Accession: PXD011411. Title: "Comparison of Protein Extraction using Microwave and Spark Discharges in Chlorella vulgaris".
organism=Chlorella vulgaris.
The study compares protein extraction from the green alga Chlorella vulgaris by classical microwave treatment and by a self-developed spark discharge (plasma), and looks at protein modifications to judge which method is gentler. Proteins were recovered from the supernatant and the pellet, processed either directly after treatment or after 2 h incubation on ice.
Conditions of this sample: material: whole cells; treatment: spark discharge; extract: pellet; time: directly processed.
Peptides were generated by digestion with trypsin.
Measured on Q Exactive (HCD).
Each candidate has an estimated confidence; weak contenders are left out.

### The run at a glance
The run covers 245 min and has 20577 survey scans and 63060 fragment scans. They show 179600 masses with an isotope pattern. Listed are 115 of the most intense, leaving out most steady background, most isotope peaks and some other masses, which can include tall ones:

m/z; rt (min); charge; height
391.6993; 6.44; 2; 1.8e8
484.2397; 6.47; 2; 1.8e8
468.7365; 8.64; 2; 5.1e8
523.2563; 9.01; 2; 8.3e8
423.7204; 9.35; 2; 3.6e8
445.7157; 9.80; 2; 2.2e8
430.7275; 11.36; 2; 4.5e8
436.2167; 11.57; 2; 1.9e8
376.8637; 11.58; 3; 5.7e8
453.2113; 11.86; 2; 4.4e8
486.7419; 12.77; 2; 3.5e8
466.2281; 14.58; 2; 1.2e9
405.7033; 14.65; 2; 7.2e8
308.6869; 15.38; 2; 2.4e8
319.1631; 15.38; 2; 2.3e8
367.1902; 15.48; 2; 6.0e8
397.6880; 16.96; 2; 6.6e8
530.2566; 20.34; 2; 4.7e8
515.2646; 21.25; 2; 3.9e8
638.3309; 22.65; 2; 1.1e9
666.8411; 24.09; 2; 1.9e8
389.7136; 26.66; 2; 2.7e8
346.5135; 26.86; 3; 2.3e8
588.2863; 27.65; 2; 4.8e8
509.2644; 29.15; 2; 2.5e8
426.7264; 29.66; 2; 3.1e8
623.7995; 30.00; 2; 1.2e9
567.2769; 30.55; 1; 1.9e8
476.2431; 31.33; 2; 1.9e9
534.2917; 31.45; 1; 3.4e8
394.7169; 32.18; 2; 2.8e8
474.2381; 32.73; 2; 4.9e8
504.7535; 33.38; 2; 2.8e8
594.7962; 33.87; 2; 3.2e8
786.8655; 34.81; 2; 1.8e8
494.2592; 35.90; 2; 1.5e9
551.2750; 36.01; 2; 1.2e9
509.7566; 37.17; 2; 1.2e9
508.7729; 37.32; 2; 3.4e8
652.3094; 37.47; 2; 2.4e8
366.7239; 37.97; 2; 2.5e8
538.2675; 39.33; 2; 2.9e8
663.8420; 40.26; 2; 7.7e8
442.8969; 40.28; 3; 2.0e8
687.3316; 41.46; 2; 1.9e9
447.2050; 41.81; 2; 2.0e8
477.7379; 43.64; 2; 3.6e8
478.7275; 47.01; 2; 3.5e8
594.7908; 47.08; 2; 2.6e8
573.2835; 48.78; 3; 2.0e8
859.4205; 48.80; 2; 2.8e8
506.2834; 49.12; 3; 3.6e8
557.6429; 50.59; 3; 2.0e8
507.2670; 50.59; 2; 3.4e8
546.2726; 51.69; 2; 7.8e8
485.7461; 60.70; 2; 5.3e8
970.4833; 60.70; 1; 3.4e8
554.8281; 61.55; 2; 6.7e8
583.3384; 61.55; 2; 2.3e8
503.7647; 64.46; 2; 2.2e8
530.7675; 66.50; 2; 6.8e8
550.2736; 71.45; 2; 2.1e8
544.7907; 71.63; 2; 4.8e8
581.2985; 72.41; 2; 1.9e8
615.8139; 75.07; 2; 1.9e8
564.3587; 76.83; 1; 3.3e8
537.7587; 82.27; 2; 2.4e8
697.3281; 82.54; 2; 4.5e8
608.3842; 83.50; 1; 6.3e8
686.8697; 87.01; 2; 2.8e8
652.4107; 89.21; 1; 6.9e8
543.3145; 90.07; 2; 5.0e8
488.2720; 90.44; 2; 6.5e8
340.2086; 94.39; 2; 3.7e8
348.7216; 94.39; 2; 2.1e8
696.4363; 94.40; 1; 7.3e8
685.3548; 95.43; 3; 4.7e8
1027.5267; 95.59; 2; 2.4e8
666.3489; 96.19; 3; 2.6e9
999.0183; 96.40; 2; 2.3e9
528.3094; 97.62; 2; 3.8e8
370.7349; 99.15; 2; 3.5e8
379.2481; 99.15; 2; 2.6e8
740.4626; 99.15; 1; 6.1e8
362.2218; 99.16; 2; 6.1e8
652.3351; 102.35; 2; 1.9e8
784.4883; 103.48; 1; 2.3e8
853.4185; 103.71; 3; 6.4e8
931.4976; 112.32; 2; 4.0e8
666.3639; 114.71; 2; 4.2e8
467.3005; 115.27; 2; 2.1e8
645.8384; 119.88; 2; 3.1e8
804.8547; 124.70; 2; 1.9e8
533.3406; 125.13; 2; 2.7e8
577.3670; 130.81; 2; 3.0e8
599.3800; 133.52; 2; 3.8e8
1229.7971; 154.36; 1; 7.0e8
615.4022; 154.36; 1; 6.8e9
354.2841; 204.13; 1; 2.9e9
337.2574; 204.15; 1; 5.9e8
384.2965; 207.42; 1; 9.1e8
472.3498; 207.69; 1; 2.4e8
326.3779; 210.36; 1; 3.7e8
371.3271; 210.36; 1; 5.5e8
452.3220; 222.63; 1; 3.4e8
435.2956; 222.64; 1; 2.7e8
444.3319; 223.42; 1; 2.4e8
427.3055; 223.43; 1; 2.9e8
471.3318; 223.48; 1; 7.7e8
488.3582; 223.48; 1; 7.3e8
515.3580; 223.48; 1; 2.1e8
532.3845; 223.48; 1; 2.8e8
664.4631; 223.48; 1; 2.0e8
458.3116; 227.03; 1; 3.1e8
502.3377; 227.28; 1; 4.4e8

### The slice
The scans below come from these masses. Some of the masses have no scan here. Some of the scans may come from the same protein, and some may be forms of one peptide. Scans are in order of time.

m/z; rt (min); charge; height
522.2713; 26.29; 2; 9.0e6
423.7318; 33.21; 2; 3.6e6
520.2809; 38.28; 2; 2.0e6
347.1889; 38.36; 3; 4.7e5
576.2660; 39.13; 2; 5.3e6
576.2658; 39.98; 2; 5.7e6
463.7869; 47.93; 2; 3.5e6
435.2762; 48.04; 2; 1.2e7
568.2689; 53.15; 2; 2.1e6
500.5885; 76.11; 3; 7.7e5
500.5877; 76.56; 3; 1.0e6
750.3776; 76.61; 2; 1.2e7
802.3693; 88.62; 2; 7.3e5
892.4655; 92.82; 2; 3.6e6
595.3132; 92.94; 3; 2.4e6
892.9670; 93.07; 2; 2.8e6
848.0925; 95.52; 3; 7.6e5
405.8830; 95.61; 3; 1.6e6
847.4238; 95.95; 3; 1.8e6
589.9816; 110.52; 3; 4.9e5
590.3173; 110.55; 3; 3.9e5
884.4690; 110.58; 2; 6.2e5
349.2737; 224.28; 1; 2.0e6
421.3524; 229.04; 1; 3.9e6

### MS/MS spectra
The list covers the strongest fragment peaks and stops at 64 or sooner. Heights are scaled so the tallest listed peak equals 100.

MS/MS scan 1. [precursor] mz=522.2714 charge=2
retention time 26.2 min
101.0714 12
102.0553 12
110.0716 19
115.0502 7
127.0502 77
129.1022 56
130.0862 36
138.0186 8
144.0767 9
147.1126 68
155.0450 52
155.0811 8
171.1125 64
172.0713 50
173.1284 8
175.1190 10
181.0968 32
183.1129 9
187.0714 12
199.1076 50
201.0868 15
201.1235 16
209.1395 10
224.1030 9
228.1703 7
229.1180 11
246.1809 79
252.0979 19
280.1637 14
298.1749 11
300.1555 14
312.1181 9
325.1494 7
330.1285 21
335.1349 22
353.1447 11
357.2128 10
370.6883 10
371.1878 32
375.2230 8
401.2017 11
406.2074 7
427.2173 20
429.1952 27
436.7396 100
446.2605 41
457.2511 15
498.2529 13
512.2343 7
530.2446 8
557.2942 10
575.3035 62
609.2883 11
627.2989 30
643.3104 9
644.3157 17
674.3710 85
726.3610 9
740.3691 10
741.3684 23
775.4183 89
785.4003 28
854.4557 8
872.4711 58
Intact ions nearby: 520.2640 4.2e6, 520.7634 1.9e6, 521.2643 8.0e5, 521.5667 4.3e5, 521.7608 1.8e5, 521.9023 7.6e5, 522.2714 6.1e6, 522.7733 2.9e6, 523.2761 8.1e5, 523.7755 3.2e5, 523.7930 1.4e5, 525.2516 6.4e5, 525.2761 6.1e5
Top candidate: GNPTVEAEVK (confident)
From: phosphopyruvate hydratase (D9Q98_009541, A0A9D4TFD6)
Fragment ions: 147.1126 is y1; 246.1809 is y2; 375.2230 is y3; 446.2605 is y4; 575.3035 is y5; 674.3710 is y6; 775.4183 is y7; 872.4711 is y8; 436.7396 is y8++; 172.0713 is b2; 129.1022 is y1-H2O; 130.0862 is y1-NH3; 228.1703 is y2-H2O; 357.2128 is y3-H2O; 557.2942 is y5-H2O; 854.4557 is y8-H2O; 155.0450 is b2-NH3; 252.0979 is b3-NH3; 353.1447 is b4-NH3; 144.0767 is a2; 171.1125 is int. PT-CO; 173.1284 is int. TV-CO; 181.0968 is int. PT-H2O; 183.1129 is int. TV-H2O; 199.1076 is int. PT; 201.0868 is int. EA; 201.1235 is int. TV; 229.1180 is int. VE; 280.1637 is int. PTV-H2O; 298.1749 is int. PTV; 300.1555 is int. VEA; 312.1181 is int. EAE-H2O; 330.1285 is int. EAE; 401.2017 is int. TVEA; 427.2173 is int. PTVE; 429.1952 is int. VEAE; 498.2529 is int. PTVEA; 627.2989 is int. PTVEAE; 102.0553 is imm(E)

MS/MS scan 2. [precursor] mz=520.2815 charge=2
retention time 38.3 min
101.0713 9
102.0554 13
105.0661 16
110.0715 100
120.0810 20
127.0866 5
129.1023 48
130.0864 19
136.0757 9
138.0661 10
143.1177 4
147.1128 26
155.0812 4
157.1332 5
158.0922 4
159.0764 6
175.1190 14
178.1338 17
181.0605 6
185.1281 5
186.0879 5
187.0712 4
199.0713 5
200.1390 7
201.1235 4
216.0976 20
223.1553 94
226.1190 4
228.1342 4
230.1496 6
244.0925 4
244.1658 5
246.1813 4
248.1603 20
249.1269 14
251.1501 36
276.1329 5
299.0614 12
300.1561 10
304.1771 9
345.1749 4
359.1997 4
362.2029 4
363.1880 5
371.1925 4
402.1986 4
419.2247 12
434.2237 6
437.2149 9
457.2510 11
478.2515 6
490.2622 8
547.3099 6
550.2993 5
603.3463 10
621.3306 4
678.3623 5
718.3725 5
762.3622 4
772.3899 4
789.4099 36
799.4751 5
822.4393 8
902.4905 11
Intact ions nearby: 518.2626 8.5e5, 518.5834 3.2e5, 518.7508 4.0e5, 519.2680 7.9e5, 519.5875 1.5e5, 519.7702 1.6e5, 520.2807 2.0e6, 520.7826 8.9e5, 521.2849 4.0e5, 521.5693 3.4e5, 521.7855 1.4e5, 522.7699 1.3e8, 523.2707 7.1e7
Top candidate: HIADLAGNTK (confident)
From: phosphopyruvate hydratase (D9Q98_009541, A0A9D4TFD6)
Fragment ions: 147.1128 is y1; 248.1603 is y2; 362.2029 is y3; 419.2247 is y4; 490.2622 is y5; 603.3463 is y6; 718.3725 is y7; 789.4099 is y8; 902.4905 is y9; 251.1501 is b2; 437.2149 is b4; 550.2993 is b5; 621.3306 is b6; 678.3623 is b7; 129.1023 is y1-H2O; 130.0864 is y1-NH3; 230.1496 is y2-H2O; 345.1749 is y3-NH3; 402.1986 is y4-NH3; 772.3899 is y8-NH3; 304.1771 is b3-H2O; 223.1553 is a2; 157.1332 is int. IA-CO; 159.0764 is int. AD-CO; 185.1281 is int. IA; 187.0712 is int. AD; 216.0976 is int. NT; 300.1561 is int. IAD; 371.1925 is int. ADLA; 110.0715 is imm(H)

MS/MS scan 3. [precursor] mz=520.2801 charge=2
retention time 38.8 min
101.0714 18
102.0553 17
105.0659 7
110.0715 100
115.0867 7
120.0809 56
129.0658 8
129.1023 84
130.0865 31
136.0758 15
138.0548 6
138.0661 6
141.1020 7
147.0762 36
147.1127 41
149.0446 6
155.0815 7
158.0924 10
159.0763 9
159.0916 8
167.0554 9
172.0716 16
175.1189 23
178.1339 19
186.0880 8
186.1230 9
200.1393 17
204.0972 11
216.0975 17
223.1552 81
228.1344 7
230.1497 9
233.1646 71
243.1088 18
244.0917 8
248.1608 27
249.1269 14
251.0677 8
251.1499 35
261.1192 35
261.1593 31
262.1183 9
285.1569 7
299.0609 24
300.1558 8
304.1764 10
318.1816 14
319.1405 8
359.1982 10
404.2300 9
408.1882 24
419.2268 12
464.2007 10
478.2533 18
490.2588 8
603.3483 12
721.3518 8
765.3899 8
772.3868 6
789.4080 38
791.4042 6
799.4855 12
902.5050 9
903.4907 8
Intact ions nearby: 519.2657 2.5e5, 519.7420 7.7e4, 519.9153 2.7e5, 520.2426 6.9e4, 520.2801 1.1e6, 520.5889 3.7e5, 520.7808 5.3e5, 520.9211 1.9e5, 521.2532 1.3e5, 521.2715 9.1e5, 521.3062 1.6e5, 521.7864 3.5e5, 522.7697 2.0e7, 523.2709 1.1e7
The same precursor as scan 2. Shared peaks include that scan's b2, y1, y2, y4, y5, y6, y8 and y9.
Top candidate: HIADLAGNTK (confident)
From: phosphopyruvate hydratase (D9Q98_009541, A0A9D4TFD6)
Fragment ions: 147.1127 is y1; 248.1608 is y2; 419.2268 is y4; 490.2588 is y5; 603.3483 is y6; 789.4080 is y8; 902.5050 is y9; 251.1499 is b2; 129.1023 is y1-H2O; 130.0865 is y1-NH3; 230.1497 is y2-H2O; 772.3868 is y8-NH3; 304.1764 is b3-H2O; 223.1552 is a2; 243.1088 is int. AGN; 300.1558 is int. IAD; 110.0715 is imm(H)

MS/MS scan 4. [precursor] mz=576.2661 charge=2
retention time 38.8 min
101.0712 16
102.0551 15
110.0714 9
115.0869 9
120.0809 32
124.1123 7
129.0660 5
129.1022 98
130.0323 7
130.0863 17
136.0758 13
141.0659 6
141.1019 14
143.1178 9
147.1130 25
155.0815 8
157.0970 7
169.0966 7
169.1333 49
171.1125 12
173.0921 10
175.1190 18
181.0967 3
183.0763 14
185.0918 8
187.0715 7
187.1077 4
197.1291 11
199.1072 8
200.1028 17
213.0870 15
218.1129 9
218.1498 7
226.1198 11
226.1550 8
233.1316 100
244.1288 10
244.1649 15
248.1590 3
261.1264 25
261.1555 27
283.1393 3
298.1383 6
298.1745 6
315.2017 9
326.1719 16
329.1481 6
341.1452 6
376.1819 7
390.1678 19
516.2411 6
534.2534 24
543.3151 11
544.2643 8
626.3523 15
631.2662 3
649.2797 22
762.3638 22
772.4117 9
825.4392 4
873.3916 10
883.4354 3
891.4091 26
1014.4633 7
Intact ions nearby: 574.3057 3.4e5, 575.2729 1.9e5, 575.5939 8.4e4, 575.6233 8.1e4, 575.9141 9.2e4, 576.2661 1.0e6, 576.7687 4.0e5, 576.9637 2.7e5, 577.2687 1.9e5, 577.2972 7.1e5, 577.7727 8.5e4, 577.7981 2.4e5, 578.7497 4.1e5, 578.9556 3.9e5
Top candidate: M[+15.9949]IELDGTDNK (confident)
From: phosphopyruvate hydratase (D9Q98_009541, A0A9D4TFD6)
Fragment ions: 147.1130 is y1; 261.1555 is y2; 376.1819 is y3; 534.2534 is y5; 649.2797 is y6; 762.3638 is y7; 891.4091 is y8; 261.1264 is b2; 390.1678 is b3; 129.1022 is y1-H2O; 130.0863 is y1-NH3; 244.1288 is y2-NH3; 516.2411 is y5-H2O; 631.2662 is y6-H2O; 873.3916 is y8-H2O; 197.1291 is b2-CH4SO; 326.1719 is b3-CH4SO; 233.1316 is a2; 544.2643 is p-CH4SO++; 102.0551 is imm(E)

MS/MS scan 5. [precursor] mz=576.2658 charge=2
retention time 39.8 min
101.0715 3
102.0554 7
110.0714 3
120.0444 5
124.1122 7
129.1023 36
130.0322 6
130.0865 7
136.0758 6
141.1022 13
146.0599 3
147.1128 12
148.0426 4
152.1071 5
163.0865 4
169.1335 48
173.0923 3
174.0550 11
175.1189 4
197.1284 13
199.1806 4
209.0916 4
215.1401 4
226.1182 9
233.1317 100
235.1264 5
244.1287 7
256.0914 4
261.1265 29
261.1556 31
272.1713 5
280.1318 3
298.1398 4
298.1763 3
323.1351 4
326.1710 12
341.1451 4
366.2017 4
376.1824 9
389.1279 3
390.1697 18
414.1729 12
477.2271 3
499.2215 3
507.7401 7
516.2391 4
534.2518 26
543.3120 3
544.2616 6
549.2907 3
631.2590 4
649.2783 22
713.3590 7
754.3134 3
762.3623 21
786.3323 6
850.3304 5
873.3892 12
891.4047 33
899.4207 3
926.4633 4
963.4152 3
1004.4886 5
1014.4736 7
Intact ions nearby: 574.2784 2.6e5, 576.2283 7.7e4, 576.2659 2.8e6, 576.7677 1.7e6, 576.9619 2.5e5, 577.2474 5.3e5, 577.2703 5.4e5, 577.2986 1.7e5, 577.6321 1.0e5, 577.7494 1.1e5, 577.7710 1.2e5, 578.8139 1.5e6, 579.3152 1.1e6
The same precursor as scan 4. Recurring here: that scan's b3, y1, y2, y3, y5, y6, y7 and y8.
Top candidate: M[+15.9949]IELDGTDNK (confident)
From: phosphopyruvate hydratase (D9Q98_009541, A0A9D4TFD6)
Fragment ions: 147.1128 is y1; 261.1556 is y2; 376.1824 is y3; 477.2271 is y4; 534.2518 is y5; 649.2783 is y6; 762.3623 is y7; 891.4047 is y8; 1004.4886 is y9; 261.1265 is b2; 390.1697 is b3; 129.1023 is y1-H2O; 130.0865 is y1-NH3; 244.1287 is y2-NH3; 516.2391 is y5-H2O; 873.3892 is y8-H2O; 197.1284 is b2-CH4SO; 326.1710 is b3-CH4SO; 233.1317 is a2; 389.1279 is int. DGTD; 102.0554 is imm(E)

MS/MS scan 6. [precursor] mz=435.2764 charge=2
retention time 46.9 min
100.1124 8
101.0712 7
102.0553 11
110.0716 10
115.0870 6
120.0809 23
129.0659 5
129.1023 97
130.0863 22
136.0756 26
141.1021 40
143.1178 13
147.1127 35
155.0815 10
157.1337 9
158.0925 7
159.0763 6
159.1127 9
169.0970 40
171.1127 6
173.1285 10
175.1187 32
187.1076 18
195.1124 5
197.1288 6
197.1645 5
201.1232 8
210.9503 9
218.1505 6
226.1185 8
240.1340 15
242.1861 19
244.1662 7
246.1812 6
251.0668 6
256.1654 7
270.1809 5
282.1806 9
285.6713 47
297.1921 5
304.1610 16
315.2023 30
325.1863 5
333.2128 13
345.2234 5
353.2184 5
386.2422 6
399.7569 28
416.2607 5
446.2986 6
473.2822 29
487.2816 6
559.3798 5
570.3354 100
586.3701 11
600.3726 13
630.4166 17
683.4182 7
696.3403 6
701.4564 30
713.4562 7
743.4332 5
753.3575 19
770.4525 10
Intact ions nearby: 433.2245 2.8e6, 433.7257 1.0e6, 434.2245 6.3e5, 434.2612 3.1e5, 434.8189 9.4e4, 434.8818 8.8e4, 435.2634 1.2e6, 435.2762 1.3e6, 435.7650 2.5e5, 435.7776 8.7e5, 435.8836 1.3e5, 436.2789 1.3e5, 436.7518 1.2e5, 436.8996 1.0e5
Top candidate: APAAIISVK (confident)
From: phosphopyruvate hydratase (D9Q98_009541, A0A9D4TFD6)
Fragment ions: 147.1127 is y1; 246.1812 is y2; 333.2128 is y3; 446.2986 is y4; 559.3798 is y5; 630.4166 is y6; 701.4564 is y7; 399.7569 is y8++; 169.0970 is b2; 240.1340 is b3; 129.1023 is y1-H2O; 130.0863 is y1-NH3; 315.2023 is y3-H2O; 141.1021 is a2; 256.1654 is int. AAI; 353.2184 is int. PAAI

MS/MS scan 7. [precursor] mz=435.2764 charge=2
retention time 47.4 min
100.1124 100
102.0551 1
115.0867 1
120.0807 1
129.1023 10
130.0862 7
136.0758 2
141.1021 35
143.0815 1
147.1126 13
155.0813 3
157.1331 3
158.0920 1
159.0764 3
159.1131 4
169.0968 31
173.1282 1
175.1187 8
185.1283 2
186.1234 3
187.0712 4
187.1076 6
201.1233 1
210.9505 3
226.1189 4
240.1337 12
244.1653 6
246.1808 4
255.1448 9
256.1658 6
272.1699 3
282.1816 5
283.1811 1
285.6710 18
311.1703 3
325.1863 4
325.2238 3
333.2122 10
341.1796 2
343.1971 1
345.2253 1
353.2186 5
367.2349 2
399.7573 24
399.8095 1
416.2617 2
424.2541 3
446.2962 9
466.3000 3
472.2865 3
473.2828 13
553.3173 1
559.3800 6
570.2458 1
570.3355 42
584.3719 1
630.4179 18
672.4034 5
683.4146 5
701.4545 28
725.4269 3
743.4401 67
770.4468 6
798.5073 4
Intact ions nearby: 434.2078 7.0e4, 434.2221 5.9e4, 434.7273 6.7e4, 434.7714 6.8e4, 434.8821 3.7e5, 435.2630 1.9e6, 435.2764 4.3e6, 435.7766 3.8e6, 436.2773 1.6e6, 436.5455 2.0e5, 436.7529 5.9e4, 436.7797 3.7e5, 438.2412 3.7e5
The same precursor as scan 6. The peaks in common include that scan's y1, y2, y3, y4, y5, y6, y7 and y8++.
Top candidate: APAAIISVK (confident)
From: phosphopyruvate hydratase (D9Q98_009541, A0A9D4TFD6)
Fragment ions: 147.1126 is y1; 246.1808 is y2; 333.2122 is y3; 446.2962 is y4; 559.3800 is y5; 630.4179 is y6; 701.4545 is y7; 798.5073 is y8; 399.7573 is y8++; 169.0968 is b2; 240.1337 is b3; 311.1703 is b4; 424.2541 is b5; 129.1023 is y1-H2O; 130.0862 is y1-NH3; 141.1021 is a2; 256.1658 is int. AAI; 353.2186 is int. PAAI; 466.3000 is int. PAAII

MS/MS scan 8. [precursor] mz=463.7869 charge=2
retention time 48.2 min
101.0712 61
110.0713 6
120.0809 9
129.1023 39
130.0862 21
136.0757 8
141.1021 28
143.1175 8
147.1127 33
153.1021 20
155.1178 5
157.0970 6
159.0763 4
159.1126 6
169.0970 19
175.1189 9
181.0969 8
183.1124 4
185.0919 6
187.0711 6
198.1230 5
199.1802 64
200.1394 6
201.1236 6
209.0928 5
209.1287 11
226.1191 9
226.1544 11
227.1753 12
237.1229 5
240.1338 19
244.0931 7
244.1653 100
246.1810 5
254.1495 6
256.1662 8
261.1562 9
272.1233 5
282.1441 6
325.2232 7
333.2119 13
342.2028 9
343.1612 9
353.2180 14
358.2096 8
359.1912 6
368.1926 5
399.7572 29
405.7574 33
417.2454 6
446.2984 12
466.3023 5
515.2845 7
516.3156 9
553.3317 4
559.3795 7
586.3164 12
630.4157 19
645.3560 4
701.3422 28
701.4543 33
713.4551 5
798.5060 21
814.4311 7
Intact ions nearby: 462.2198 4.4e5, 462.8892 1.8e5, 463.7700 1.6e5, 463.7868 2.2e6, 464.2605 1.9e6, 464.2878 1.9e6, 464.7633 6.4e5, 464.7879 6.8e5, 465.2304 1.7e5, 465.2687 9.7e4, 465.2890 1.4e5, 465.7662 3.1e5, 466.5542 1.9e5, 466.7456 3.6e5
Compared with scan 6, this peptide measures about 57.02 Da heavier. Recurring here: that scan's y1, y2, y3, y4, y5, y6, y7 and y8++. Shifted by that mass: that scan's b2 to 226.1191.
Top candidate: [+57.0215]-APAAIISVK (probable)
From: phosphopyruvate hydratase (D9Q98_009541, A0A9D4TFD6)
Fragment ions: 147.1127 is y1; 246.1810 is y2; 333.2119 is y3; 446.2984 is y4; 559.3795 is y5; 630.4157 is y6; 701.4543 is y7; 798.5060 is y8; 399.7572 is y8++; 226.1191 is b2; 368.1926 is b4; 129.1023 is y1-H2O; 130.0862 is y1-NH3; 101.0712 is a1; 198.1230 is a2; 240.1338 is int. PAA; 256.1662 is int. AAI; 353.2180 is int. PAAI; 466.3023 is int. PAAII; 553.3317 is int. PAAIIS

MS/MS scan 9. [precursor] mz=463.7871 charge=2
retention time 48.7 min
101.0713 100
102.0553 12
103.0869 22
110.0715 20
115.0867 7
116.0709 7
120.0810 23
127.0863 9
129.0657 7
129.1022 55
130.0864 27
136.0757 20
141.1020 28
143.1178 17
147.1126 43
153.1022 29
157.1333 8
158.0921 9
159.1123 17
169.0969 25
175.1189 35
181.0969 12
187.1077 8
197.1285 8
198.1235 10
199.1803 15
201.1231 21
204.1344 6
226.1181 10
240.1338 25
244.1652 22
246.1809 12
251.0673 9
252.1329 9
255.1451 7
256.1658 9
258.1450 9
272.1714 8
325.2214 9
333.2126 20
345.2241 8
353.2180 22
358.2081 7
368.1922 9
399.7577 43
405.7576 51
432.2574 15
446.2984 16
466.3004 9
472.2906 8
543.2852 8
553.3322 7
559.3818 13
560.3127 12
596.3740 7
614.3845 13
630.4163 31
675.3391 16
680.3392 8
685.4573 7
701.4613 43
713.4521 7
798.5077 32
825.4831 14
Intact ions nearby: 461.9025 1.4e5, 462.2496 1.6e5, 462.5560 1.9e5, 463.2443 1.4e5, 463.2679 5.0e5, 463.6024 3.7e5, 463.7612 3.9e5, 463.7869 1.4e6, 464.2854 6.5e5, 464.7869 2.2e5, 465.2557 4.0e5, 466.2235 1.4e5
Same precursor as scan 8. The peaks in common include that scan's y2, y3, y4, y5, y6, y7, y8 and y8++.
Top candidate: [+57.0215]-APAAIISVK (probable)
From: phosphopyruvate hydratase (D9Q98_009541, A0A9D4TFD6)
Fragment ions: 147.1126 is y1; 246.1809 is y2; 333.2126 is y3; 446.2984 is y4; 559.3818 is y5; 630.4163 is y6; 701.4613 is y7; 798.5077 is y8; 399.7577 is y8++; 129.0657 is b1; 226.1181 is b2; 368.1922 is b4; 129.1022 is y1-H2O; 130.0864 is y1-NH3; 101.0713 is a1; 198.1235 is a2; 240.1338 is int. PAA; 256.1658 is int. AAI; 353.2180 is int. PAAI; 466.3004 is int. PAAII; 553.3322 is int. PAAIIS

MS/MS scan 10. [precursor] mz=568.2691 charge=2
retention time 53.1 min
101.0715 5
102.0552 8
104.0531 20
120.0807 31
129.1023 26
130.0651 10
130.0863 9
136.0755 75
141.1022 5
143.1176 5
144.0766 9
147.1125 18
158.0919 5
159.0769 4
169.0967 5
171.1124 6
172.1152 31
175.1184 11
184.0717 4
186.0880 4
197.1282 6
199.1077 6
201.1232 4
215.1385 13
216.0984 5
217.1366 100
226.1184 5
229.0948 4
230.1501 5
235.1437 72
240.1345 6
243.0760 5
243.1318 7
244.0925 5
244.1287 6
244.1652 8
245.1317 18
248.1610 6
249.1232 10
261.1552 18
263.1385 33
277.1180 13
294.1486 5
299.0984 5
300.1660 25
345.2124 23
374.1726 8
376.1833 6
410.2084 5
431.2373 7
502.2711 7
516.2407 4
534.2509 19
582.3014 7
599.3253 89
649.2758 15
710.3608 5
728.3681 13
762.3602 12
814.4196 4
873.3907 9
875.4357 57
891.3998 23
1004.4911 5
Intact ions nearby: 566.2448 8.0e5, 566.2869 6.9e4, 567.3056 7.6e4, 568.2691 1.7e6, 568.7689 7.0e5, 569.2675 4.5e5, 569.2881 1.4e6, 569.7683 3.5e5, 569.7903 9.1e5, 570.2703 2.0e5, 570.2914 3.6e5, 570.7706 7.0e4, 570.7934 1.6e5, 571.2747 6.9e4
Compared with scan 5, the neutral mass is about 15.99 Da lighter. Shared peaks include scan 5's y1, y2, y3, y5, y6, y7, y8 and y9. Shifted by that mass: scan 5's b2 to 245.1317, b3 to 374.1726.
Top candidate: MIELDGTDNK (confident)
From: phosphopyruvate hydratase (D9Q98_009541, A0A9D4TFD6)
Fragment ions: 147.1125 is y1; 261.1552 is y2; 376.1833 is y3; 534.2509 is y5; 649.2758 is y6; 762.3602 is y7; 891.3998 is y8; 1004.4911 is y9; 245.1317 is b2; 374.1726 is b3; 129.1023 is y1-H2O; 130.0863 is y1-NH3; 244.1287 is y2-NH3; 516.2407 is y5-H2O; 873.3907 is y8-H2O; 217.1366 is a2; 102.0552 is imm(E); 104.0531 is imm(M)

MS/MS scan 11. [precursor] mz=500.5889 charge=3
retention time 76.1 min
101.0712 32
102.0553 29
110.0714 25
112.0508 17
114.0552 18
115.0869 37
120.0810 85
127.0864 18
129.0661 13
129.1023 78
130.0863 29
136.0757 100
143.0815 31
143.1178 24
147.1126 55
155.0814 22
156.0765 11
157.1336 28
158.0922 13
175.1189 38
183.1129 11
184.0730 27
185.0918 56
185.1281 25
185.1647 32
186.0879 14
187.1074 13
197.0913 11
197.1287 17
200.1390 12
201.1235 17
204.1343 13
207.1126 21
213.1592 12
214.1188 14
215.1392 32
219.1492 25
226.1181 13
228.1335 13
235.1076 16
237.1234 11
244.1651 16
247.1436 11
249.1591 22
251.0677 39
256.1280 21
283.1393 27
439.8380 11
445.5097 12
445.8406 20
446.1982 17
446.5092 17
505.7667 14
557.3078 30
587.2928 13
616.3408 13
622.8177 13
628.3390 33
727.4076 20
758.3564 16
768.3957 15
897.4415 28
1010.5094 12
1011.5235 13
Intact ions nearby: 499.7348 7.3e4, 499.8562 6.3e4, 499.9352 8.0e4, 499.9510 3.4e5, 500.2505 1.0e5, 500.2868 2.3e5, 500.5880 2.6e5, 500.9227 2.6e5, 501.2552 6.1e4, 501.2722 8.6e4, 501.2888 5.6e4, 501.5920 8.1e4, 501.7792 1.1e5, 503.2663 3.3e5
Top candidate: [+42.0106]-AAAAYIEEHNLQK (confident)
From: phosphopyruvate hydratase (D9Q98_009541, A0A9D4TFD6)
Fragment ions: 147.1126 is y1; 768.3957 is y6; 897.4415 is y7; 1010.5094 is y8; 505.7667 is y8++; 587.2928 is y9++; 622.8177 is y10++; 114.0552 is b1; 185.0918 is b2; 256.1280 is b3; 129.1023 is y1-H2O; 130.0863 is y1-NH3; 228.1335 is a3; 214.1188 is int. AAA; 101.0712 is imm(Q); 102.0553 is imm(E); 110.0714 is imm(H); 136.0757 is imm(Y)

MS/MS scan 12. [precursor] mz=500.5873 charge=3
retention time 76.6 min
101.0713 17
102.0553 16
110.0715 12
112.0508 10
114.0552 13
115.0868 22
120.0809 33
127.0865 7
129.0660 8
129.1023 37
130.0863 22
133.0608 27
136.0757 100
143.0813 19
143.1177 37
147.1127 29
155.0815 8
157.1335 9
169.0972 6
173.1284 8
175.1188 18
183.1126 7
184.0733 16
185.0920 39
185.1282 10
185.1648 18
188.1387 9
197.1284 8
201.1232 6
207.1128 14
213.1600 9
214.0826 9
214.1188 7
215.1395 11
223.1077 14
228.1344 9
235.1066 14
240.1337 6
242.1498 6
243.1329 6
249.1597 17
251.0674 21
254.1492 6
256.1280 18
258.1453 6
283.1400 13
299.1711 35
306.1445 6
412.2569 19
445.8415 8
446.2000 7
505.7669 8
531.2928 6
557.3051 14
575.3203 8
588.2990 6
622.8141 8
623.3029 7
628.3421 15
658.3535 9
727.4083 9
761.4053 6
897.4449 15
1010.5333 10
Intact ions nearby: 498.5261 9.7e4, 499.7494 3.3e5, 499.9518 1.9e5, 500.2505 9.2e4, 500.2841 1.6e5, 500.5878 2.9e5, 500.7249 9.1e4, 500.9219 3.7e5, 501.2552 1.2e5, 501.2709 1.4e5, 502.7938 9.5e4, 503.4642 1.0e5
The same precursor as scan 11. Recurring here: scan 11's b1, b2, b3, y1, y7, y8++ and y10++.
Top candidate: [+42.0106]-AAAAYIEEHNLQK (confident)
From: phosphopyruvate hydratase (D9Q98_009541, A0A9D4TFD6)
Fragment ions: 147.1127 is y1; 897.4449 is y7; 1010.5333 is y8; 505.7669 is y8++; 622.8141 is y10++; 114.0552 is b1; 185.0920 is b2; 256.1280 is b3; 129.1023 is y1-H2O; 130.0863 is y1-NH3; 258.1453 is y2-NH3; 228.1344 is a3; 214.1188 is int. AAA; 306.1445 is int. AAY; 101.0713 is imm(Q); 102.0553 is imm(E); 110.0715 is imm(H); 136.0757 is imm(Y)

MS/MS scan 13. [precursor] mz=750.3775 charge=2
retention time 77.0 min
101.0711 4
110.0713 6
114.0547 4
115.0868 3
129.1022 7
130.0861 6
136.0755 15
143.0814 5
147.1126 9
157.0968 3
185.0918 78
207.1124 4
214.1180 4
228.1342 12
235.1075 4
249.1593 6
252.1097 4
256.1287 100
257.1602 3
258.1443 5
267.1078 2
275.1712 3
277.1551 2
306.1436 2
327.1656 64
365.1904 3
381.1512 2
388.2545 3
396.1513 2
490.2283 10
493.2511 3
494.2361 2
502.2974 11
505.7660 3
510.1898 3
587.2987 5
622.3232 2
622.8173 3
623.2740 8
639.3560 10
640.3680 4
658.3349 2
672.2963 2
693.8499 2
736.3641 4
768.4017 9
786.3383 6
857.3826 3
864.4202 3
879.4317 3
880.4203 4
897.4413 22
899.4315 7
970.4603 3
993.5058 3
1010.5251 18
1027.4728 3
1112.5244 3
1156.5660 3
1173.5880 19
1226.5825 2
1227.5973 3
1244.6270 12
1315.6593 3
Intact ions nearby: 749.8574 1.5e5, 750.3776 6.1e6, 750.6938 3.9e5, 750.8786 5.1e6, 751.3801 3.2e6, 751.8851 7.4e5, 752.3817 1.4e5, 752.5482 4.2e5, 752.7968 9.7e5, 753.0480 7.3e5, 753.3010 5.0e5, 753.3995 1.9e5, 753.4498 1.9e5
The same neutral mass as scan 12, in a different charge state and at about the same time. The peaks in common include scan 12's b1, b2, b3, y1, y7, y8, y8++ and y10++.
Top candidate: [+42.0106]-AAAAYIEEHNLQK (confident)
From: phosphopyruvate hydratase (D9Q98_009541, A0A9D4TFD6)
Fragment ions: 147.1126 is y1; 275.1712 is y2; 388.2545 is y3; 502.2974 is y4; 639.3560 is y5; 768.4017 is y6; 897.4413 is y7; 1010.5251 is y8; 505.7660 is y8++; 1173.5880 is y9; 587.2987 is y9++; 1244.6270 is y10; 622.8173 is y10++; 1315.6593 is y11; 658.3349 is y11++; 693.8499 is y12++; 114.0547 is b1; 185.0918 is b2; 256.1287 is b3; 327.1656 is b4; 490.2283 is b5; 129.1022 is y1-H2O; 130.0861 is y1-NH3; 257.1602 is y2-H2O; 258.1443 is y2-NH3; 879.4317 is y7-H2O; 880.4203 is y7-NH3; 993.5058 is y8-NH3; 1156.5660 is y9-NH3; 1227.5973 is y10-NH3; 157.0968 is a2; 228.1342 is a3; 115.0868 is int. AA-CO; 143.0814 is int. AA; 207.1124 is int. AY-CO; 214.1180 is int. AAA; 235.1075 is int. AY; 249.1593 is int. YI-CO; 252.1097 is int. HN; 267.1078 is int. EH; 277.1551 is int. YI; 306.1436 is int. AAY; 365.1904 is int. HNL; 381.1512 is int. EHN; 396.1513 is int. EEH; 493.2511 is int. HNLQ; 494.2361 is int. EHNL; 510.1898 is int. EEHN; 101.0711 is imm(Q); 110.0713 is imm(H); 136.0755 is imm(Y)

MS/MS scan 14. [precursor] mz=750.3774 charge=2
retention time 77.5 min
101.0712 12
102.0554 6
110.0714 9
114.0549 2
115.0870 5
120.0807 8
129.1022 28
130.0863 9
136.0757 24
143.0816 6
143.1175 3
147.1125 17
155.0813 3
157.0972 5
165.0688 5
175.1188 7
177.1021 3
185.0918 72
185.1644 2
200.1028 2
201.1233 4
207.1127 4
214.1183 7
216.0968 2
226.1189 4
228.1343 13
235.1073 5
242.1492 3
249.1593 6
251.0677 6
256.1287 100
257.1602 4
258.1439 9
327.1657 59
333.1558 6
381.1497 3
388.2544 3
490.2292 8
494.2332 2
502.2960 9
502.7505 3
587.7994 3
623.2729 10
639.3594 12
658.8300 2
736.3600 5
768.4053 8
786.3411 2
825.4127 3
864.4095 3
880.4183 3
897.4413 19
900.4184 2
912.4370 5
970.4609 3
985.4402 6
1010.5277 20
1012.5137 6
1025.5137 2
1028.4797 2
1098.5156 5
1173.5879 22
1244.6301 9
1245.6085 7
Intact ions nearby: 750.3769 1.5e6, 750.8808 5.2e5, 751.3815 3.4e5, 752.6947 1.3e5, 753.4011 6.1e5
Same neutral mass as scan 12, at another charge. The peaks in common include scan 12's b1, b2, b3, y1, y7 and y8.
Top candidate: [+42.0106]-AAAAYIEEHNLQK (confident)
From: phosphopyruvate hydratase (D9Q98_009541, A0A9D4TFD6)
Fragment ions: 147.1125 is y1; 388.2544 is y3; 502.2960 is y4; 639.3594 is y5; 768.4053 is y6; 897.4413 is y7; 1010.5277 is y8; 1173.5879 is y9; 1244.6301 is y10; 114.0549 is b1; 185.0918 is b2; 256.1287 is b3; 327.1657 is b4; 490.2292 is b5; 129.1022 is y1-H2O; 130.0863 is y1-NH3; 257.1602 is y2-H2O; 258.1439 is y2-NH3; 880.4183 is y7-NH3; 157.0972 is a2; 228.1343 is a3; 115.0870 is int. AA-CO; 143.0816 is int. AA; 207.1127 is int. AY-CO; 214.1183 is int. AAA; 235.1073 is int. AY; 242.1492 is int. LQ; 381.1497 is int. EHN; 494.2332 is int. EHNL; 101.0712 is imm(Q); 102.0554 is imm(E); 110.0714 is imm(H); 136.0757 is imm(Y)

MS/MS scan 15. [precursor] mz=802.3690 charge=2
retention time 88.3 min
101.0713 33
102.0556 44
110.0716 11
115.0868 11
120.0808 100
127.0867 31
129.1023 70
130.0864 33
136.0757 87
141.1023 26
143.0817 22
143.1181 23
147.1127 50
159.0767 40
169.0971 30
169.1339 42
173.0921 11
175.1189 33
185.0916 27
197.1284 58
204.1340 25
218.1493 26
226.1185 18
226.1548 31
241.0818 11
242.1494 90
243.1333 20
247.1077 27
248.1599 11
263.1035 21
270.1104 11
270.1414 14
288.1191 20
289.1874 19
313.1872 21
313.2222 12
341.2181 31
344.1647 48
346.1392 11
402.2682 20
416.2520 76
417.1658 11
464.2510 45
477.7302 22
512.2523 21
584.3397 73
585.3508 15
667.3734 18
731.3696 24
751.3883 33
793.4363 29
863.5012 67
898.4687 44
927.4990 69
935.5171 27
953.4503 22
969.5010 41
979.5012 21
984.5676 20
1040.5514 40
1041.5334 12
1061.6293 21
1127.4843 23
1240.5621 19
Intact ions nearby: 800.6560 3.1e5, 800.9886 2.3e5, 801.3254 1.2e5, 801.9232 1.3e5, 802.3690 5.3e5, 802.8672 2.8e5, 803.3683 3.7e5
Top candidate: TGEEM[+15.9949]AAFYADLAAK (confident)
From: phosphopyruvate hydratase (D9Q98_009541, A0A9D4TFD6)
Fragment ions: 147.1127 is y1; 218.1493 is y2; 289.1874 is y3; 402.2682 is y4; 751.3883 is y7; 898.4687 is y8; 969.5010 is y9; 1040.5514 is y10; 159.0767 is b2; 288.1191 is b3; 417.1658 is b4; 129.1023 is y1-H2O; 130.0864 is y1-NH3; 512.2523 is y10-NH3++; 270.1104 is b3-H2O; 102.0556 is imm(E); 120.0808 is imm(F); 136.0757 is imm(Y)

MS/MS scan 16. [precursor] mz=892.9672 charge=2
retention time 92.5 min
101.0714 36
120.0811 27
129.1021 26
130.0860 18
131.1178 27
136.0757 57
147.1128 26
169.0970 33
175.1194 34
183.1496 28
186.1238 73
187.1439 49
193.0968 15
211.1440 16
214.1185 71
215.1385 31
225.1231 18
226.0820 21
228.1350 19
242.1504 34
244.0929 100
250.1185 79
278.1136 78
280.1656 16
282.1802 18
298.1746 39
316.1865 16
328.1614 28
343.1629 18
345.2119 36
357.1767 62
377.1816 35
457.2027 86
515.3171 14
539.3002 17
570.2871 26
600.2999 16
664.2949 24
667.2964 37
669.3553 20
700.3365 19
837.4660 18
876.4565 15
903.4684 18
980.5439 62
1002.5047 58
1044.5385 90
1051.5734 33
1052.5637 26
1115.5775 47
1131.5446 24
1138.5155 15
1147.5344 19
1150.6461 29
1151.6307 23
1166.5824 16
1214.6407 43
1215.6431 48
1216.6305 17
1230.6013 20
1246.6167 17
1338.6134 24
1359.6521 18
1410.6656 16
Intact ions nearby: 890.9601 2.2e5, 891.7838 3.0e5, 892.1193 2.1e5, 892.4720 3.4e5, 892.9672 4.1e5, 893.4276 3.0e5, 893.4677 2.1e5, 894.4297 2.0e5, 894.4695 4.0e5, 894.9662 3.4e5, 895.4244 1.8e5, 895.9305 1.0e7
Top candidate: NVNEIVAPALVGM[+15.9949]DPTK picked at isotope +1 (confident)
From: phosphopyruvate hydratase (D9Q98_009541, A0A9D4TFD6)
Fragment ions: 147.1128 is y1; 345.2119 is y3; 664.2949 is y6; 876.4565 is y8; 1044.5385 is y10; 1115.5775 is y11; 1214.6407 is y12; 214.1185 is b2; 328.1614 is b3; 457.2027 is b4; 570.2871 is b5; 669.3553 is b6; 129.1021 is y1-H2O; 130.0860 is y1-NH3; 600.2999 is y6-CH4SO; 980.5439 is y10-CH4SO; 1051.5734 is y11-CH4SO; 1150.6461 is y12-CH4SO; 186.1238 is a2; 282.1802 is int. PAL; 343.1629 is int. VNE; 357.1767 is int. NEI; 1215.6431 is y12 isotope

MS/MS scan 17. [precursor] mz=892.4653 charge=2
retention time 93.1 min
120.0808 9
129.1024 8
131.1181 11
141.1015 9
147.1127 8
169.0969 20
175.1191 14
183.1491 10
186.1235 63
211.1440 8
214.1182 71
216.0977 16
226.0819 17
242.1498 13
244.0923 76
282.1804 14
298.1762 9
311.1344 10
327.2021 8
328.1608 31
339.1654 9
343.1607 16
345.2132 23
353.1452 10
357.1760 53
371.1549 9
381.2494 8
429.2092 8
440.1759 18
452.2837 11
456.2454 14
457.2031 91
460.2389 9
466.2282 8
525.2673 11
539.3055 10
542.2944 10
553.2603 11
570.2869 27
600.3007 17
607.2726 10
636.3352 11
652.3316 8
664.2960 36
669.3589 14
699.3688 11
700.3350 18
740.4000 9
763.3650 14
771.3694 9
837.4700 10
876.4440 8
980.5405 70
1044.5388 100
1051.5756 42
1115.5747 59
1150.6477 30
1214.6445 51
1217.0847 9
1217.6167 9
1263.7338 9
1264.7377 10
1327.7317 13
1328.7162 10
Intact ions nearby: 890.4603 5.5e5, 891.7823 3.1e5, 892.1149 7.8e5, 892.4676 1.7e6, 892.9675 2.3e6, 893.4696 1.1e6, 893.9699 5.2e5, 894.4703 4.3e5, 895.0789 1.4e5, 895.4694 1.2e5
Top candidate: NVNEIVAPALVGM[+15.9949]DPTK (confident)
From: phosphopyruvate hydratase (D9Q98_009541, A0A9D4TFD6)
Fragment ions: 147.1127 is y1; 345.2132 is y3; 460.2389 is y4; 607.2726 is y5; 664.2960 is y6; 763.3650 is y7; 876.4440 is y8; 1044.5388 is y10; 1115.5747 is y11; 1214.6445 is y12; 1327.7317 is y13; 214.1182 is b2; 328.1608 is b3; 457.2031 is b4; 570.2869 is b5; 669.3589 is b6; 129.1024 is y1-H2O; 327.2021 is y3-H2O; 600.3007 is y6-CH4SO; 699.3688 is y7-CH4SO; 980.5405 is y10-CH4SO; 1051.5756 is y11-CH4SO; 1150.6477 is y12-CH4SO; 1263.7338 is y13-CH4SO; 311.1344 is b3-NH3; 440.1759 is b4-NH3; 553.2603 is b5-NH3; 652.3316 is b6-NH3; 186.1235 is a2; 429.2092 is a4; 542.2944 is a5; 141.1015 is int. AP-CO; 169.0969 is int. AP; 216.0977 is int. NE-CO; 226.0819 is int. NE-H2O; 244.0923 is int. NE; 282.1804 is int. PAL; 339.1654 is int. NEI-H2O; 343.1607 is int. VNE; 357.1760 is int. NEI; 381.2494 is int. IVAP; 456.2454 is int. VNEI; 1264.7377 is y13-CH4SO isotope

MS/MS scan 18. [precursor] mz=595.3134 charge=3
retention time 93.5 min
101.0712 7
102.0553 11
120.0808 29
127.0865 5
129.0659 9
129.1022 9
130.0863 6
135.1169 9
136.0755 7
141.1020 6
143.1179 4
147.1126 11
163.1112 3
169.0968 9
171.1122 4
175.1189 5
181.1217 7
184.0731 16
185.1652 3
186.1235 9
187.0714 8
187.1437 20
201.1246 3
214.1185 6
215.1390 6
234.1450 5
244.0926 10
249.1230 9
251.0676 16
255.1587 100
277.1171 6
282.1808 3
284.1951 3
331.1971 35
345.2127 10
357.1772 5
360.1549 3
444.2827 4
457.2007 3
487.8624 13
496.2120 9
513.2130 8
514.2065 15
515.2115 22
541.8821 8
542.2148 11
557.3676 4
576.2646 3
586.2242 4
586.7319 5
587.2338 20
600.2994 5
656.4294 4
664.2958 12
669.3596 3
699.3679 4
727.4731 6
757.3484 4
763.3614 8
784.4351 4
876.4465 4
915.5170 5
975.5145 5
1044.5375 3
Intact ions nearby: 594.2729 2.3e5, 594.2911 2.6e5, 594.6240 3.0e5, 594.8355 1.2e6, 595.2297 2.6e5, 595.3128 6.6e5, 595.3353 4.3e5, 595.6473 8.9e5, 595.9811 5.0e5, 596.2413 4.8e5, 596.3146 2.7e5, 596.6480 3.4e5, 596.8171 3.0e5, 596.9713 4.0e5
Same neutral mass as scan 17, at another charge and at about the same time. The peaks in common include that scan's b4, b6, y1, y3, y6, y7, y8 and y10.
Top candidate: NVNEIVAPALVGM[+15.9949]DPTK (probable)
From: phosphopyruvate hydratase (D9Q98_009541, A0A9D4TFD6)
Fragment ions: 147.1126 is y1; 345.2127 is y3; 664.2958 is y6; 763.3614 is y7; 876.4465 is y8; 1044.5375 is y10; 214.1185 is b2; 457.2007 is b4; 669.3596 is b6; 129.1022 is y1-H2O; 130.0863 is y1-NH3; 600.2994 is y6-CH4SO; 699.3679 is y7-CH4SO; 186.1235 is a2; 102.0553 is imm(E)

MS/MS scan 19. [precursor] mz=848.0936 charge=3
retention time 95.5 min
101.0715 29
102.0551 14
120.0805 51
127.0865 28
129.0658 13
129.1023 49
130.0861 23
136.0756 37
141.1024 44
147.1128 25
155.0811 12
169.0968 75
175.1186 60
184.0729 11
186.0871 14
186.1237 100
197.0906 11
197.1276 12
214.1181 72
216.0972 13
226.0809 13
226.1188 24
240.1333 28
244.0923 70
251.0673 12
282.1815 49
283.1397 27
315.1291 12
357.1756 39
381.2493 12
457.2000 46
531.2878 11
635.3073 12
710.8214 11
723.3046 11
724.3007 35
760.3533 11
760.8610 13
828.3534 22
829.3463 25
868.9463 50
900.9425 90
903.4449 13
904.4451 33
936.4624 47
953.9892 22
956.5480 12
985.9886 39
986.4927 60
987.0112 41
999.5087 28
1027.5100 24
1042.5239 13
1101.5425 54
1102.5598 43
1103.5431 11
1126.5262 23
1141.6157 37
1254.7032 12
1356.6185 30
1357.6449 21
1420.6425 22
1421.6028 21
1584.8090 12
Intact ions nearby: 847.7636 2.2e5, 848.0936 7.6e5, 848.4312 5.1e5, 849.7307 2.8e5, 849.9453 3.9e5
Top candidate: NVNEIVAPALVGM[+15.9949]DPTKQEEVDR picked at isotope +2 (probable)
From: phosphopyruvate hydratase (D9Q98_009541, A0A9D4TFD6)
Fragment ions: 175.1186 is y1; 903.4449 is y7; 1101.5425 is y9; 1420.6425 is y12; 710.8214 is y12++; 760.3533 is y13++; 900.9425 is y16++; 936.4624 is y17++; 985.9886 is y18++; 1042.5239 is y19++; 214.1181 is b2; 457.2000 is b4; 986.4927 is y8-H2O; 868.9463 is y16-CH4SO++; 953.9892 is y18-CH4SO++; 197.0906 is b2-NH3; 186.1237 is a2; 240.1333 is int. APA; 282.1815 is int. PAL; 357.1756 is int. NEI; 381.2493 is int. IVAP; 101.0715 is imm(Q); 102.0551 is imm(E); 760.8610 is y13++ isotope; 904.4451 is y7 isotope

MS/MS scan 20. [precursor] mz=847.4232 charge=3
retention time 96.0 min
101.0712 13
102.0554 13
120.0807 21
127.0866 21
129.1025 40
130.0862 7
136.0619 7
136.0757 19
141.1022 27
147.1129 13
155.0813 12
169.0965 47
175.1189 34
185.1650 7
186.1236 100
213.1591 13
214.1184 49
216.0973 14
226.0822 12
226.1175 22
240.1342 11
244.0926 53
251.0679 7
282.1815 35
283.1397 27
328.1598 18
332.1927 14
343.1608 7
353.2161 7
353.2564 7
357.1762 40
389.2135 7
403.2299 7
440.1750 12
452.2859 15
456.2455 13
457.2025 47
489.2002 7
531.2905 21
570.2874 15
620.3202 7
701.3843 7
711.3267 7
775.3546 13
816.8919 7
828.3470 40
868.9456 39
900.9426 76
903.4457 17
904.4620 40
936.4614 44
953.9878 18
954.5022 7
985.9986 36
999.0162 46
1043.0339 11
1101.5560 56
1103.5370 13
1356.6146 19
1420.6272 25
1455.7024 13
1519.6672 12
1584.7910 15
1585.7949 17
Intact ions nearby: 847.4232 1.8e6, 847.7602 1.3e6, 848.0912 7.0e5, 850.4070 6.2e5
Relative to scan 18, the neutral mass is about 756.33 Da heavier. The peaks in common include scan 18's b2 and b4. Shifted by that mass: scan 18's y1 to 903.4457 (y7 here), y3 to 1101.5560 (y9 here), y6 to 1420.6272 (y12 here).
Top candidate: NVNEIVAPALVGM[+15.9949]DPTKQEEVDR (confident)
From: phosphopyruvate hydratase (D9Q98_009541, A0A9D4TFD6)
Fragment ions: 175.1189 is y1; 389.2135 is y3; 775.3546 is y6; 903.4457 is y7; 1101.5560 is y9; 1420.6272 is y12; 816.8919 is y14++; 900.9426 is y16++; 936.4614 is y17++; 985.9986 is y18++; 214.1184 is b2; 328.1598 is b3; 457.2025 is b4; 570.2874 is b5; 1455.7024 is y13-CH4SO; 868.9456 is y16-CH4SO++; 904.4620 is y17-CH4SO++; 440.1750 is b4-NH3; 186.1236 is a2; 240.1342 is int. APA; 282.1815 is int. PAL; 343.1608 is int. VNE; 353.2161 is int. APAL; 357.1762 is int. NEI; 456.2455 is int. VNEI; 101.0712 is imm(Q); 102.0554 is imm(E)

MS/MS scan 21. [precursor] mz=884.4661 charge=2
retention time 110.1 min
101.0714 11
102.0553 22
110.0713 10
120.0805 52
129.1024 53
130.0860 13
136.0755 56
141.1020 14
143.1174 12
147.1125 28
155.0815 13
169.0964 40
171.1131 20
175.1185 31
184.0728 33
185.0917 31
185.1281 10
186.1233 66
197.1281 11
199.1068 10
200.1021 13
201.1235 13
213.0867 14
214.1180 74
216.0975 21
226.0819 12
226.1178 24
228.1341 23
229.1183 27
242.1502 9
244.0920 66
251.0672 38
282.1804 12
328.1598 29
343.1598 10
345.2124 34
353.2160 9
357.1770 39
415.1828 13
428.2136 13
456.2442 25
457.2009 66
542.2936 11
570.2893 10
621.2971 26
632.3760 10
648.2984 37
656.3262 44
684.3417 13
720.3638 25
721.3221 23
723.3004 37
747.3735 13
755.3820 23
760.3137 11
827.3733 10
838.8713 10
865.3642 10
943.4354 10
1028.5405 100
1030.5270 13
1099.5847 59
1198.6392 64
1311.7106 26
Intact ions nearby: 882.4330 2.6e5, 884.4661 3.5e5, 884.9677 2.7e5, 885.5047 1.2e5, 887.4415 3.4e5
Compared with scan 17, this peptide measures about 16.00 Da lighter. Shared peaks include scan 17's b2, b3, b4, b5, y1 and y3. Shifted by that mass: scan 17's y6 to 648.2984, y7 to 747.3735, y10 to 1028.5405, y11 to 1099.5847, y12 to 1198.6392.
Top candidate: NVNEIVAPALVGMDPTK (confident)
From: phosphopyruvate hydratase (D9Q98_009541, A0A9D4TFD6)
Fragment ions: 147.1125 is y1; 345.2124 is y3; 648.2984 is y6; 747.3735 is y7; 1028.5405 is y10; 1099.5847 is y11; 1198.6392 is y12; 1311.7106 is y13; 214.1180 is b2; 328.1598 is b3; 457.2009 is b4; 570.2893 is b5; 129.1024 is y1-H2O; 130.0860 is y1-NH3; 186.1233 is a2; 542.2936 is a5; 282.1804 is int. PAL; 343.1598 is int. VNE; 353.2160 is int. APAL; 357.1770 is int. NEI; 456.2442 is int. VNEI; 102.0553 is imm(E)

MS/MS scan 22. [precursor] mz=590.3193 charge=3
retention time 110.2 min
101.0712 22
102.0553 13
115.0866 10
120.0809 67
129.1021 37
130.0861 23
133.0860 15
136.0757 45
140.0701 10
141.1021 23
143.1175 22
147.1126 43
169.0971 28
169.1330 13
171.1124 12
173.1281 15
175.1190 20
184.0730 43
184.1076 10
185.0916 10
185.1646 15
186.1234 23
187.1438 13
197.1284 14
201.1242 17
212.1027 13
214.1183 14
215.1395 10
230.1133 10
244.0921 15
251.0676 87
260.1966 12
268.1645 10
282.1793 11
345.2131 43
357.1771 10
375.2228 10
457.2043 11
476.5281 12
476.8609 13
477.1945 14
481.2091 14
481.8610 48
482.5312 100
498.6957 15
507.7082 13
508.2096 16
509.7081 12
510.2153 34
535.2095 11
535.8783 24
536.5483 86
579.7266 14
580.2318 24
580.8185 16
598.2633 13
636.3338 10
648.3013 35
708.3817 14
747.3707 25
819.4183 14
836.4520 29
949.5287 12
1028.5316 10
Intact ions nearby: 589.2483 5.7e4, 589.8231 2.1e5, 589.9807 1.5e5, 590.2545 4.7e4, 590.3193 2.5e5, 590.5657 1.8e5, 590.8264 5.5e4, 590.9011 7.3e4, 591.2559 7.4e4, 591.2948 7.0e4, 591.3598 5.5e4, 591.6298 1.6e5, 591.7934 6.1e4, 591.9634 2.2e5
Top candidate: NVNEIVAPALVGMDPTK picked at isotope +1 (probable)
From: phosphopyruvate hydratase (D9Q98_009541, A0A9D4TFD6)
Fragment ions: 147.1126 is y1; 345.2131 is y3; 648.3013 is y6; 747.3707 is y7; 214.1183 is b2; 457.2043 is b4; 129.1021 is y1-H2O; 130.0861 is y1-NH3; 186.1234 is a2; 102.0553 is imm(E)

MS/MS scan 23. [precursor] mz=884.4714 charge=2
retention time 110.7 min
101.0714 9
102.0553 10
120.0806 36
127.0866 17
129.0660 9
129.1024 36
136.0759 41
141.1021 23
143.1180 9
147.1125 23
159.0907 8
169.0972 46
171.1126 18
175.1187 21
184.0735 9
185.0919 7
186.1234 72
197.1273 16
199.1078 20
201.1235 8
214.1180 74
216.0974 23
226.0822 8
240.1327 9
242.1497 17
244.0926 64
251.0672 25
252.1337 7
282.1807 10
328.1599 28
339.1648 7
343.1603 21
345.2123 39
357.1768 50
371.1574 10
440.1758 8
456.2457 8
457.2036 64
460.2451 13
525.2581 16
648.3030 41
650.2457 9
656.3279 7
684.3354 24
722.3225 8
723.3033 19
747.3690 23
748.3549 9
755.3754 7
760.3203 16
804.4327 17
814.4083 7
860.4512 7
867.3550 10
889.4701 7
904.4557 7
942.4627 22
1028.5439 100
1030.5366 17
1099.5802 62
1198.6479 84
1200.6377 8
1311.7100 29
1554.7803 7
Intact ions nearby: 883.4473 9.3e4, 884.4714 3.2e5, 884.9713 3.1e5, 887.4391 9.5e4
The same precursor as scan 21. The peaks in common include that scan's b4, y1, y3, y6, y7, y10, y11 and y12.
Top candidate: NVNEIVAPALVGMDPTK (confident)
From: phosphopyruvate hydratase (D9Q98_009541, A0A9D4TFD6)
Fragment ions: 147.1125 is y1; 345.2123 is y3; 648.3030 is y6; 747.3690 is y7; 860.4512 is y8; 1028.5439 is y10; 1099.5802 is y11; 1198.6479 is y12; 214.1180 is b2; 328.1599 is b3; 457.2036 is b4; 129.1024 is y1-H2O; 440.1758 is b4-NH3; 186.1234 is a2; 141.1021 is int. AP-CO; 143.1180 is int. VA-CO; 169.0972 is int. AP; 171.1126 is int. VA; 199.1078 is int. PT; 216.0974 is int. NE-CO; 226.0822 is int. NE-H2O; 240.1327 is int. APA; 244.0926 is int. NE; 282.1807 is int. PAL; 339.1648 is int. NEI-H2O; 343.1603 is int. VNE; 357.1768 is int. NEI; 456.2457 is int. VNEI; 102.0553 is imm(E)

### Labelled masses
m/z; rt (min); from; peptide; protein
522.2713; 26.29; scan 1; GNPTVEAEVK; phosphopyruvate hydratase (A0A9D4TFD6)
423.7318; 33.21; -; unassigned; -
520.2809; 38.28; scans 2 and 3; HIADLAGNTK; phosphopyruvate hydratase (A0A9D4TFD6)
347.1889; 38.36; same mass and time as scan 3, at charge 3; HIADLAGNTK; phosphopyruvate hydratase (A0A9D4TFD6)
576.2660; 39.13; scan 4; M[+15.9949]IELDGTDNK; phosphopyruvate hydratase (A0A9D4TFD6)
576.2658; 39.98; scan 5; M[+15.9949]IELDGTDNK; phosphopyruvate hydratase (A0A9D4TFD6)
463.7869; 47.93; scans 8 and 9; [+57.0215]-APAAIISVK; phosphopyruvate hydratase (A0A9D4TFD6)
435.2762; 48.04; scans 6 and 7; APAAIISVK; phosphopyruvate hydratase (A0A9D4TFD6)
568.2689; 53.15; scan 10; MIELDGTDNK; phosphopyruvate hydratase (A0A9D4TFD6)
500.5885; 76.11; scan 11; [+42.0106]-AAAAYIEEHNLQK; phosphopyruvate hydratase (A0A9D4TFD6)
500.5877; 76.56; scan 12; [+42.0106]-AAAAYIEEHNLQK; phosphopyruvate hydratase (A0A9D4TFD6)
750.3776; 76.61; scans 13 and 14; [+42.0106]-AAAAYIEEHNLQK; phosphopyruvate hydratase (A0A9D4TFD6)
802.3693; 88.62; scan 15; TGEEM[+15.9949]AAFYADLAAK; phosphopyruvate hydratase (A0A9D4TFD6)
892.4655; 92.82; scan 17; NVNEIVAPALVGM[+15.9949]DPTK; phosphopyruvate hydratase (A0A9D4TFD6)
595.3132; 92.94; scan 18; NVNEIVAPALVGM[+15.9949]DPTK; phosphopyruvate hydratase (A0A9D4TFD6)
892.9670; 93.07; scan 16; NVNEIVAPALVGM[+15.9949]DPTK picked at isotope +1; phosphopyruvate hydratase (A0A9D4TFD6)
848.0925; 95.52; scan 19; NVNEIVAPALVGM[+15.9949]DPTKQEEVDR picked at isotope +2; phosphopyruvate hydratase (A0A9D4TFD6)
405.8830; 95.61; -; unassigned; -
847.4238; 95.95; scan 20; NVNEIVAPALVGM[+15.9949]DPTKQEEVDR; phosphopyruvate hydratase (A0A9D4TFD6)
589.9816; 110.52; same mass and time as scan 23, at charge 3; NVNEIVAPALVGMDPTK; phosphopyruvate hydratase (A0A9D4TFD6)
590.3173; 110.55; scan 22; NVNEIVAPALVGMDPTK picked at isotope +1; phosphopyruvate hydratase (A0A9D4TFD6)
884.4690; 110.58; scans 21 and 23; NVNEIVAPALVGMDPTK; phosphopyruvate hydratase (A0A9D4TFD6)
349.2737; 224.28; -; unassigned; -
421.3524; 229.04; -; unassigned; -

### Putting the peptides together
- Scans 1, 2, 3, 4, 5, 6, 7, 8, 9, 10, 11, 12, 13, 14, 15, 16, 17, 18, 19, 20, 21, 22 and 23: 8 peptides of phosphopyruvate hydratase (D9Q98_009541, A0A9D4TFD6). These scans cover residues 2-14, 43-51, 60-69, 111-133, 135-144, 174-183 and 374-388 of its 536 residues.